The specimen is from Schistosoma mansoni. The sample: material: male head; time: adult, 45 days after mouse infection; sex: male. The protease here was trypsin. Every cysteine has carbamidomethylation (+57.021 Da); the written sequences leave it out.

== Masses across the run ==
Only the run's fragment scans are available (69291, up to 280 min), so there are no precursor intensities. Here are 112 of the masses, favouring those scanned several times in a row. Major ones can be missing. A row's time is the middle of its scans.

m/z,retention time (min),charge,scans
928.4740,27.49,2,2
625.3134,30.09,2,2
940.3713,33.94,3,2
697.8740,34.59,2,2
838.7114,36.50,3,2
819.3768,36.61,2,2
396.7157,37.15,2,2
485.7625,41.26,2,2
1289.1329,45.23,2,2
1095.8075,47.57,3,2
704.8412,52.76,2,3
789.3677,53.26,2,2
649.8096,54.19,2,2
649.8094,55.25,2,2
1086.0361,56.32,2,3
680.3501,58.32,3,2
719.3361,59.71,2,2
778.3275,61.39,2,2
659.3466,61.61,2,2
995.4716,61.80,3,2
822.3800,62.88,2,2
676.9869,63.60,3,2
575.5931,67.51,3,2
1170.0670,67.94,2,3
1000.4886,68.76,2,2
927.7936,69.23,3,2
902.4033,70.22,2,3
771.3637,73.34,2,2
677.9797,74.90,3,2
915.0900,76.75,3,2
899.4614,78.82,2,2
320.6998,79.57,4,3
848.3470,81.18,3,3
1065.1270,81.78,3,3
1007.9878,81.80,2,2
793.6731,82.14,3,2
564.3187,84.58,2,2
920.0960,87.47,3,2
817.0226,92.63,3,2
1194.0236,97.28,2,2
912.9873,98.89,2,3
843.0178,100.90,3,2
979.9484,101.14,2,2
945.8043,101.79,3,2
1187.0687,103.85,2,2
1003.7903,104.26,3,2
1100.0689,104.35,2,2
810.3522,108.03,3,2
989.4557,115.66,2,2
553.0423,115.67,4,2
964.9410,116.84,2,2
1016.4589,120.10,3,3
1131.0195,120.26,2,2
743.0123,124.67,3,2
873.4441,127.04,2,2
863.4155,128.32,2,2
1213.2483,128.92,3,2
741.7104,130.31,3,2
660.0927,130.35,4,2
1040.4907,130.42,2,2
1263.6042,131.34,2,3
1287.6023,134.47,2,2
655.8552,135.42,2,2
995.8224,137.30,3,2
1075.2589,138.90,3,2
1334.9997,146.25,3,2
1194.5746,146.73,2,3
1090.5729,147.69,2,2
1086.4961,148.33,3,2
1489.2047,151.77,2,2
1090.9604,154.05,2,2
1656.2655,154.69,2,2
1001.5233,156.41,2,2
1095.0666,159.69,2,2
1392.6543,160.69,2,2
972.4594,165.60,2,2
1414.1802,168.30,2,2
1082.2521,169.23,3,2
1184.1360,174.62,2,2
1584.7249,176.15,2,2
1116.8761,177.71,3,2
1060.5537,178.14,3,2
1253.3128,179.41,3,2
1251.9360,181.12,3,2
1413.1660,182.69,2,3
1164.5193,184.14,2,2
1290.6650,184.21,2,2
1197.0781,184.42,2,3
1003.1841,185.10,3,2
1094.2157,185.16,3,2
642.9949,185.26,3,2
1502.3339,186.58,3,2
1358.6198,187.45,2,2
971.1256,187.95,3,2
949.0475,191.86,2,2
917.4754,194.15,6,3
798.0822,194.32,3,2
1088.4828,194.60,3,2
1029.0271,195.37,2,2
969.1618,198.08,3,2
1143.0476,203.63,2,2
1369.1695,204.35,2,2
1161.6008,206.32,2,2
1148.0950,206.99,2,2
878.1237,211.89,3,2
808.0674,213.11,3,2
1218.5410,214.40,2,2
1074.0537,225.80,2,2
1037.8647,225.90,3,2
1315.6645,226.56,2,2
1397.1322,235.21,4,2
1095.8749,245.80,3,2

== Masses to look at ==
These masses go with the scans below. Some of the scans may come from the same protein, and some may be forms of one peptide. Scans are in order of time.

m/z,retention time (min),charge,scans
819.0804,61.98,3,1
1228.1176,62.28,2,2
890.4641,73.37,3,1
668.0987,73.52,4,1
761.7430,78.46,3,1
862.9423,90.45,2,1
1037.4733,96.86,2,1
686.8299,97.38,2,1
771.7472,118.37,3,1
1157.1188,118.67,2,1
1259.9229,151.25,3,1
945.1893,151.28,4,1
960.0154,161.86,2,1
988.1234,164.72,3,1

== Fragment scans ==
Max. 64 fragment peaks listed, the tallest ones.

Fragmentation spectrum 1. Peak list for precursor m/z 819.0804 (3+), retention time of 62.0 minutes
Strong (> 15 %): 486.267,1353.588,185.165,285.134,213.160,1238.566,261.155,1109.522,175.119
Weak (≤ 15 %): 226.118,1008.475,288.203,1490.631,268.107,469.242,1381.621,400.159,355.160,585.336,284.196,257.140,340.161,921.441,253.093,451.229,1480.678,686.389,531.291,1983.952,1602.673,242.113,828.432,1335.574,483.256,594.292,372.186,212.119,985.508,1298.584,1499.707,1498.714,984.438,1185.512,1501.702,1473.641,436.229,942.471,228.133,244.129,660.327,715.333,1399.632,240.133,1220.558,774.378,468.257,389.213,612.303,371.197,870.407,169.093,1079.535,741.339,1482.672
Peak annotations: 261.16 y2; 389.21 y3; 486.27 y4; 585.34 y5; 686.39 y6; 1501.70 y13; 1983.95 y18; 213.16 b2; 284.20 b3; 244.13 y2-NH3; 372.19 y3-NH3; 468.26 y4-H2O; 469.24 y4-NH3; 185.17 a2; 240.13 int(PAA); 340.16 int(PQN); 355.16 int(PAAD); 483.26 int(PAADK)
Assignment: VIASTPAADKEEQDSNLTVPQNK, probability 90%
Protein: Coronin (A0A3Q0KCF9)

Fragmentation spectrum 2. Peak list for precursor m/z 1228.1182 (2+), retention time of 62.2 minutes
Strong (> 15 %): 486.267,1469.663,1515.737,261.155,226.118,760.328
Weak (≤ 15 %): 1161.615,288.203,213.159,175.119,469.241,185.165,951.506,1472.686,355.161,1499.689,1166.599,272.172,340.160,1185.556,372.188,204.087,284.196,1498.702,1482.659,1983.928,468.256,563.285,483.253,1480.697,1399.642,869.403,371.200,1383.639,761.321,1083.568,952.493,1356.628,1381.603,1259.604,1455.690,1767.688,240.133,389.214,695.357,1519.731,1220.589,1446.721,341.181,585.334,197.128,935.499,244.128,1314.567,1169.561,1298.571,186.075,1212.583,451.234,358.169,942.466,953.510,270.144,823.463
Same neutral mass as scan 1, at another charge and at about the same time. The peaks in common include scan 1's b2, b3, y2, y3, y4 and y5.
Peak annotations: 261.16 y2; 389.21 y3; 486.27 y4; 585.33 y5; 213.16 b2; 284.20 b3; 1083.57 b11; 1455.69 b14; 244.13 y2-NH3; 372.19 y3-NH3; 468.26 y4-H2O; 469.24 y4-NH3; 185.17 a2; 240.13 int(PAA); 270.14 int(TPA); 340.16 int(PQN); 341.18 int(TPAA); 355.16 int(PAAD); 483.25 int(PAADK)
Assignment: VIASTPAADKEEQDSNLTVPQNK, probability 90%
Protein: Coronin (A0A3Q0KCF9)

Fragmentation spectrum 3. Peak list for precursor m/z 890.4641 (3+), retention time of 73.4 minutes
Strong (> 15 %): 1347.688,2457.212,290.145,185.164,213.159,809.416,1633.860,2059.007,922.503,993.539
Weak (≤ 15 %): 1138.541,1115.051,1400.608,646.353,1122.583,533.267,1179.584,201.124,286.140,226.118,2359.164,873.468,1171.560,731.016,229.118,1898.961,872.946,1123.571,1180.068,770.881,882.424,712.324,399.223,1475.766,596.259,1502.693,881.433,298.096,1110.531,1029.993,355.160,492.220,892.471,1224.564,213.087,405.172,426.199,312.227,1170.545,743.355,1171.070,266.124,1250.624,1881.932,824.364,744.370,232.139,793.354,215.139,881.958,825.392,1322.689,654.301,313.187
Peak annotations: 290.15 y2; 405.17 y3; 533.27 y4; 646.35 y5; 809.42 y6; 922.50 y7; 993.54 y8; 1122.58 y9; 1250.62 y10; 1347.69 y11; 1475.77 y12; 1633.86 y14; 1898.96 y16; 2059.01 y17; 1029.99 y17^2; 1115.05 y19^2; 1179.58 y20^2; 2457.21 y21; 213.16 b2; 312.23 b3; 1322.69 b12; 872.95 y15-NH3^2; 1881.93 y16-NH3; 1171.07 y20-NH3^2; 185.16 a2; 201.12 int(VE-CO); 226.12 int(PQ); 229.12 int(VE); 266.12 int(HQ); 286.14 int(VEG); 298.10 int(CH); 355.16 int(PQE); 399.22 int(IVEG); 426.20 int(PQEA)
Assignment: VIVEGICHQGTKPQEAIYIKDDR, probability 99%
Protein: Coronin (A0A3Q0KCF9)

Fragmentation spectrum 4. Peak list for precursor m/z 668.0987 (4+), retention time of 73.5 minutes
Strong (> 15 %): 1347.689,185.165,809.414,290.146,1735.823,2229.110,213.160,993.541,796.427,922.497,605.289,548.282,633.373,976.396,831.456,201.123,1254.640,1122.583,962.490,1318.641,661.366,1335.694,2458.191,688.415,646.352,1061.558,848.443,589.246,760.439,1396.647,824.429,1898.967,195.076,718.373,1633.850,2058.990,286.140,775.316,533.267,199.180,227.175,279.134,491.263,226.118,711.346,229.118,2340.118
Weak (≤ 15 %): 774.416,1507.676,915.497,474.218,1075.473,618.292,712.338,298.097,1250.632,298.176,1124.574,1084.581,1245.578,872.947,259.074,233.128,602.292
Same neutral mass as scan 3, in a different charge state and at about the same time. Recurring here: that scan's y7, y8, y9, y10, y11, y14, y16 and y17.
Peak annotations: 290.15 y2; 533.27 y4; 646.35 y5; 809.41 y6; 922.50 y7; 993.54 y8; 1122.58 y9; 1250.63 y10; 1347.69 y11; 1633.85 y14; 1898.97 y16; 2058.99 y17; 2229.11 y19; 213.16 b2; 872.95 y15-NH3^2; 2340.12 y20-H2O; 185.17 a2; 286.14 int(VEG)
Assignment: VIVEGICHQGTKPQEAIYIKDDR, probability 99%
Protein: Coronin (A0A3Q0KCF9)

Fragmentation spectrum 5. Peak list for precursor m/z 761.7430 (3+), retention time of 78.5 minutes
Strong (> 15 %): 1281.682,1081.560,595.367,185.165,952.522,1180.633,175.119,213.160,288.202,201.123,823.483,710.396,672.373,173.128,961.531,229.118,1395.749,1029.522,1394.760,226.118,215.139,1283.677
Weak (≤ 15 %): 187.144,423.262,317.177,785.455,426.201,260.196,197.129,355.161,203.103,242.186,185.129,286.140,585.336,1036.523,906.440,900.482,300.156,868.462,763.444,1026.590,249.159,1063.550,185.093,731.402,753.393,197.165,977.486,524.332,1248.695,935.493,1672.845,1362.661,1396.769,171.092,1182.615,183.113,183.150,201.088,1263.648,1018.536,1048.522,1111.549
Against scan 4, the neutral mass is about 386.16 Da lighter. The peaks in common include scan 4's b2. Shifted by that mass: that scan's y5 to 260.20 (y2 here), y6 to 423.26 (y3 here), y11 to 961.53 (y8 here), y17 to 1672.85 (y14 here).
Peak annotations: 260.20 y2; 423.26 y3; 961.53 y8; 1672.85 y14; 213.16 b2; 1036.52 b9; 977.49 y17-H2O^2; 753.39 b7-H2O; 185.17 a2
Assignment: VIVEGICHQGTKPQEAIYIK, probability 90%
Protein: Coronin (A0A3Q0KCF9)
Probable second peptide in the scan: KLTVEEIDAHLVR (2+, m/z 761.93): 175.12 y1; 242.19 b2; 524.33 y4; 595.37 y5; 710.40 y6; 952.52 y8; 1081.56 y9; 1180.63 y10; 1281.68 y11; 1394.76 y12

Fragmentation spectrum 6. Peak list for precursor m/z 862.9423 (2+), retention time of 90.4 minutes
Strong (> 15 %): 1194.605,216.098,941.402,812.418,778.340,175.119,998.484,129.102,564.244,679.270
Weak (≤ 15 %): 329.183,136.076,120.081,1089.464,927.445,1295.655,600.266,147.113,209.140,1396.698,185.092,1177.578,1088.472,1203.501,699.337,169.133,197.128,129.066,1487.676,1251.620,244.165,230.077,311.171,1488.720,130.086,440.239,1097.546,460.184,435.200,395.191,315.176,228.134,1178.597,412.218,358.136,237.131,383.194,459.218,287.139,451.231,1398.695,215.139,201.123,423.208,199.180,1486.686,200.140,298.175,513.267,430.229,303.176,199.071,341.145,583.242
Peak annotations: 175.12 y1; 303.18 y2; 440.24 y3; 600.27 y4; 699.34 y5; 812.42 y6; 927.45 y7; 998.48 y8; 1097.55 y9; 1194.61 y10; 1295.66 y11; 1396.70 y12; 216.10 b2; 329.18 b3; 430.23 b4; 423.21 y3-NH3; 583.24 y4-NH3; 1177.58 y10-NH3; 199.07 b2-NH3; 311.17 b3-H2O; 412.22 b4-H2O; 513.27 b5-H2O; 169.13 int(PV-CO); 197.13 int(PV); 200.14 int(NL-CO); 215.14 int(LT); 228.13 int(NL); 298.18 int(TPV); 383.19 int(PVAD)
Assignment: TNLTTPVADLVCHQR, probability 99%
Protein: Coronin (A0A3Q0KCF9)

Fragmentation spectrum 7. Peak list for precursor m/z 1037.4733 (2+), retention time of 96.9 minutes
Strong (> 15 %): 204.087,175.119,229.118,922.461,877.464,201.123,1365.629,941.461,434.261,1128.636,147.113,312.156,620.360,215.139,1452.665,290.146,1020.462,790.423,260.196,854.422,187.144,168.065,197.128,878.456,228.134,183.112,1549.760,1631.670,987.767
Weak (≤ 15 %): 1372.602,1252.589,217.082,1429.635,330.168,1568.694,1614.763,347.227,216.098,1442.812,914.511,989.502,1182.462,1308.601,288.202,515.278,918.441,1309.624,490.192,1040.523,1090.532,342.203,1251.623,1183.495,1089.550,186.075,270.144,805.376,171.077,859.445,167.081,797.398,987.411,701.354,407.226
Peak annotations: 147.11 y1; 260.20 y2; 347.23 y3; 434.26 y4; 620.36 y6; 854.42 y8; 941.46 y9; 1040.52 y10; 1372.60 y13; 1429.64 y14; 1631.67 y16; 229.12 b2; 342.20 b3; 790.42 y8-CH4SO; 877.46 y9-CH4SO; 1308.60 y13-CH4SO; 1365.63 y14-CH4SO; 1452.67 y15-CH4SO; 201.12 a2
Assignment: LDLTDSGGDCVSSM[Oxidation]SVSSIK, probability 99%
Protein: Coronin (A0A3Q0KCF9)

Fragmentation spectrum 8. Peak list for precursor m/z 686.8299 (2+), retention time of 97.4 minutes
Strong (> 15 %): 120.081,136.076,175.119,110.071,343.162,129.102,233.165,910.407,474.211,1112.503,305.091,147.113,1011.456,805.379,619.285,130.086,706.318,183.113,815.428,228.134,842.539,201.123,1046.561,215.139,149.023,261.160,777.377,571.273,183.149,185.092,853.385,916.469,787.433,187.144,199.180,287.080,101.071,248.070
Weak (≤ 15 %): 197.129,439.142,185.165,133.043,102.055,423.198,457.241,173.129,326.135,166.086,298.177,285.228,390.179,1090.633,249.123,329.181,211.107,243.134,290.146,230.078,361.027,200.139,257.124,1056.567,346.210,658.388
Peak annotations: 175.12 y1; 619.29 y5; 706.32 y6; 853.39 y7; 910.41 y8; 1011.46 y9; 1112.50 y10; 261.16 b2; 233.17 a2; 102.06 Imm-E; 120.08 Imm-F
Assignment: IFTTGFSPMSER, probability 99%
Protein: Coronin (A0A3Q0KCF9)
Probable second peptide in the scan: LNDLEEALQQAK (2+, m/z 686.36): 147.11 y1; 228.13 b2; 343.16 b3; 346.21 y3; 658.39 y6; 787.43 y7; 916.47 y8

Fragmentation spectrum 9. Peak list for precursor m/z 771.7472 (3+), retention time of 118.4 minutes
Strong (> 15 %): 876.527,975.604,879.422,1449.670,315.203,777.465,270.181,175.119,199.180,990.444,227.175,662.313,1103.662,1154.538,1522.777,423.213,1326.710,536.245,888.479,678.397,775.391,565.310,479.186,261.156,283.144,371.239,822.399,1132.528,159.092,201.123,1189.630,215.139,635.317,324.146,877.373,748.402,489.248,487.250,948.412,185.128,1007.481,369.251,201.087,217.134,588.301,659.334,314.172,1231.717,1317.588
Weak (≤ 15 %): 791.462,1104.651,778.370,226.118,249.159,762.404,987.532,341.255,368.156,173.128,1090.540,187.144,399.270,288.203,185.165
Peak annotations: 261.16 y2; 662.31 y7; 775.39 y8; 888.48 y9; 987.53 y10; 1522.78 y15; 270.18 b3; 369.25 b4; 791.46 b7; 1189.63 b11; 1326.71 b12; 341.26 a4; 159.09 Imm-W
Assignment: VGLVVWHPTAEHVLLSAGADNK, probability 90%
Protein: Coronin (A0A3Q0KCF9)

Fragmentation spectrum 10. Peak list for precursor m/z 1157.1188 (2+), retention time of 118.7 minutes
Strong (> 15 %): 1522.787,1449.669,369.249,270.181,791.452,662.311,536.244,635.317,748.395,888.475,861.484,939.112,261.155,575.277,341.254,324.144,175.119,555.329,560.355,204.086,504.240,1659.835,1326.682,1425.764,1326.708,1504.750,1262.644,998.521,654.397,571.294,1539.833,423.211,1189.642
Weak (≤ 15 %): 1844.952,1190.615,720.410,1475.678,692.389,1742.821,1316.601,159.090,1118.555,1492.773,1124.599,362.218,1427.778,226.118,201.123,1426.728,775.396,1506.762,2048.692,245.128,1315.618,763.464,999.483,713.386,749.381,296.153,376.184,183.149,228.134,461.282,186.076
Same neutral mass as scan 9, at another charge and at about the same time. The peaks in common include scan 9's b7, b11, b12, y2, y7, y8, y9 and y15.
Peak annotations: 261.16 y2; 376.18 y3; 504.24 y5; 575.28 y6; 662.31 y7; 775.40 y8; 888.48 y9; 1124.60 y11; 1522.79 y15; 1659.84 y16; 270.18 b3; 369.25 b4; 654.40 b6; 791.45 b7; 1189.64 b11; 1326.71 b12; 1425.76 b13; 713.39 b13^2; 1504.75 y15-H2O; 341.25 a4; 763.46 a7; 201.12 int(LS); 324.14 int(WH); 423.21 int(VWH); 536.24 int(PTAEH); 635.32 int(PTAEHV); 159.09 Imm-W
Assignment: VGLVVWHPTAEHVLLSAGADNK, probability 99%
Protein: Coronin (A0A3Q0KCF9)

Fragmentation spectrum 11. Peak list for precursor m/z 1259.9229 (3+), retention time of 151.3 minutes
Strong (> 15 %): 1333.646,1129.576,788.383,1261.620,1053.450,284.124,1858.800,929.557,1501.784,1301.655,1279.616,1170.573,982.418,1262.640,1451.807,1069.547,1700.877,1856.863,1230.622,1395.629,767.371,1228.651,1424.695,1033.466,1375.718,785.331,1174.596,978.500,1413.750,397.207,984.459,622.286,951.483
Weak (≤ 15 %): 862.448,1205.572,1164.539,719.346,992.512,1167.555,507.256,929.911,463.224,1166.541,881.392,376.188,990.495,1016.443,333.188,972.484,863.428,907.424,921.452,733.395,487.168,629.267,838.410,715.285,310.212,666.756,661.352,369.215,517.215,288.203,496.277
Peak annotations: 507.26 y4; 622.29 y5; 982.42 y9; 1053.45 y10; 1166.54 y11; 1279.62 y12; 284.12 b3; 397.21 b4; 496.28 b5; 862.45 b9; 1261.62 y12-H2O; 369.22 a4; 310.21 int(PLV); 1167.56 y11 13C
Assignment: DAPLVAGHTGSVLDIQWCPHNDDLIASGSEDCTVK, probability 90%
Protein: Coronin (A0A3Q0KCF9)

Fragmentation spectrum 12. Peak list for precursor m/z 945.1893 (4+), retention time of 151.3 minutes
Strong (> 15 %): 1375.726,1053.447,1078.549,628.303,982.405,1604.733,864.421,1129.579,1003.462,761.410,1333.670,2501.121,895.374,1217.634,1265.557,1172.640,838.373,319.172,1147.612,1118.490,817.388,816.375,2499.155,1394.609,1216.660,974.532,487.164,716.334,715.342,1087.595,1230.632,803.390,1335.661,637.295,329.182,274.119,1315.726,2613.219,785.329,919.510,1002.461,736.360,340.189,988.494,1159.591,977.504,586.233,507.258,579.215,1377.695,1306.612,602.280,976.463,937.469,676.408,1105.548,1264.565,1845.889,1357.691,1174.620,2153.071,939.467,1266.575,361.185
Same neutral mass as scan 11, in a different charge state and at about the same time. The peaks in common include scan 11's y4, y9 and y10.
Peak annotations: 507.26 y4; 838.37 y7; 895.37 y8; 982.41 y9; 1053.45 y10; 1105.55 b12; 1333.67 b14; 2499.16 b23; 1306.61 b24^2; 988.49 b11-H2O
Assignment: DAPLVAGHTGSVLDIQWCPHNDDLIASGSEDCTVK, probability 90%
Protein: Coronin (A0A3Q0KCF9)

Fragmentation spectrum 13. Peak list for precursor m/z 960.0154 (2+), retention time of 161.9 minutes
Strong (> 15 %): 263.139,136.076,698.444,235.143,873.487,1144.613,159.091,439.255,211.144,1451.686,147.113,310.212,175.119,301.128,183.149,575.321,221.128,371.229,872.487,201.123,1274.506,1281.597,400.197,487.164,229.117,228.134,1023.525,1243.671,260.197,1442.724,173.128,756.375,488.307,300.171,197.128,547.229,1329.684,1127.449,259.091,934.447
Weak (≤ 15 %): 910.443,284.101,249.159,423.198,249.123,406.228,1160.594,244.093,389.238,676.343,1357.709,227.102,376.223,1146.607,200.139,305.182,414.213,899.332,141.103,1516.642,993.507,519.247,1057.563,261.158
Peak annotations: 147.11 y1; 260.20 y2; 389.24 y3; 488.31 y4; 698.44 y6; 1057.56 y9; 1144.61 y10; 1243.67 y11; 1357.71 y12; 263.14 b2; 376.22 b3; 676.34 b5; 371.23 y3-H2O; 235.14 a2; 310.21 int(PLV); 400.20 int(WNV); 414.21 int(IWN); 439.26 int(EPLV); 136.08 Imm-Y; 159.09 Imm-W
Assignment: VYIWNVSTEEPLVEIK, probability 99%
Protein: Coronin (A0A3Q0KCF9)

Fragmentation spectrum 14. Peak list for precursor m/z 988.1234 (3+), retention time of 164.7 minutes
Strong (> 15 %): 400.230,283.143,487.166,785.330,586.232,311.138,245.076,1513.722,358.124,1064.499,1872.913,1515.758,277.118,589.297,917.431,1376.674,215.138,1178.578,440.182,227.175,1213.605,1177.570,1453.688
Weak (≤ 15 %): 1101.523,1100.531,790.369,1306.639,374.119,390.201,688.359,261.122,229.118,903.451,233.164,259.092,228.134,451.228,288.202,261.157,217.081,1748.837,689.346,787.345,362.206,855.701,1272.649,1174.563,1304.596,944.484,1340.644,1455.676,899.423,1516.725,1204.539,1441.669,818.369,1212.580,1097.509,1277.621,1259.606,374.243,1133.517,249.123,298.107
Peak annotations: 400.23 y3; 790.37 y7; 903.45 y8; 1277.62 y11; 1097.51 y18^2; 311.14 b2; 440.18 b3; 1100.53 y10-CH4SO; 1259.61 y11-H2O; 1376.67 y12-CH4SO; 1872.91 y16-CH4SO; 283.14 a2; 390.20 int(FEI)
Assignment: YFEITDEQPYVHYINM[Oxidation]LTSSDPQR, probability 90%
Protein: Coronin (A0A3Q0KCF9)

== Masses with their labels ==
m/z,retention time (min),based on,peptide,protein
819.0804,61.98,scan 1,VIASTPAADKEEQDSNLTVPQNK,Coronin (A0A3Q0KCF9)
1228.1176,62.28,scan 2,VIASTPAADKEEQDSNLTVPQNK,Coronin (A0A3Q0KCF9)
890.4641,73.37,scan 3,VIVEGICHQGTKPQEAIYIKDDR,Coronin (A0A3Q0KCF9)
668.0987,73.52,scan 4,VIVEGICHQGTKPQEAIYIKDDR,Coronin (A0A3Q0KCF9)
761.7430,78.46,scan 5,VIVEGICHQGTKPQEAIYIK,Coronin (A0A3Q0KCF9)
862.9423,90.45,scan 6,TNLTTPVADLVCHQR,Coronin (A0A3Q0KCF9)
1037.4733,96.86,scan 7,LDLTDSGGDCVSSM[Oxidation]SVSSIK,Coronin (A0A3Q0KCF9)
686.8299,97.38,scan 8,IFTTGFSPMSER,Coronin (A0A3Q0KCF9)
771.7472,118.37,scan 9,VGLVVWHPTAEHVLLSAGADNK,Coronin (A0A3Q0KCF9)
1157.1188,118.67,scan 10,VGLVVWHPTAEHVLLSAGADNK,Coronin (A0A3Q0KCF9)
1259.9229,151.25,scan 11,DAPLVAGHTGSVLDIQWCPHNDDLIASGSEDCTVK,Coronin (A0A3Q0KCF9)
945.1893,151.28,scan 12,DAPLVAGHTGSVLDIQWCPHNDDLIASGSEDCTVK,Coronin (A0A3Q0KCF9)
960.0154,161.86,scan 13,VYIWNVSTEEPLVEIK,Coronin (A0A3Q0KCF9)
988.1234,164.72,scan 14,YFEITDEQPYVHYINM[Oxidation]LTSSDPQR,Coronin (A0A3Q0KCF9)

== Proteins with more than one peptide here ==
- Scans 1, 2, 3, 4, 5, 6, 7, 8, 9, 10, 11, 12, 13 and 14: 10 peptides of Coronin (A0A3Q0KCF9). These scans cover residues 68-102, 115-129, 131-168, 204-238, 287-310, 403-425 and 515-534 of its 534 residues.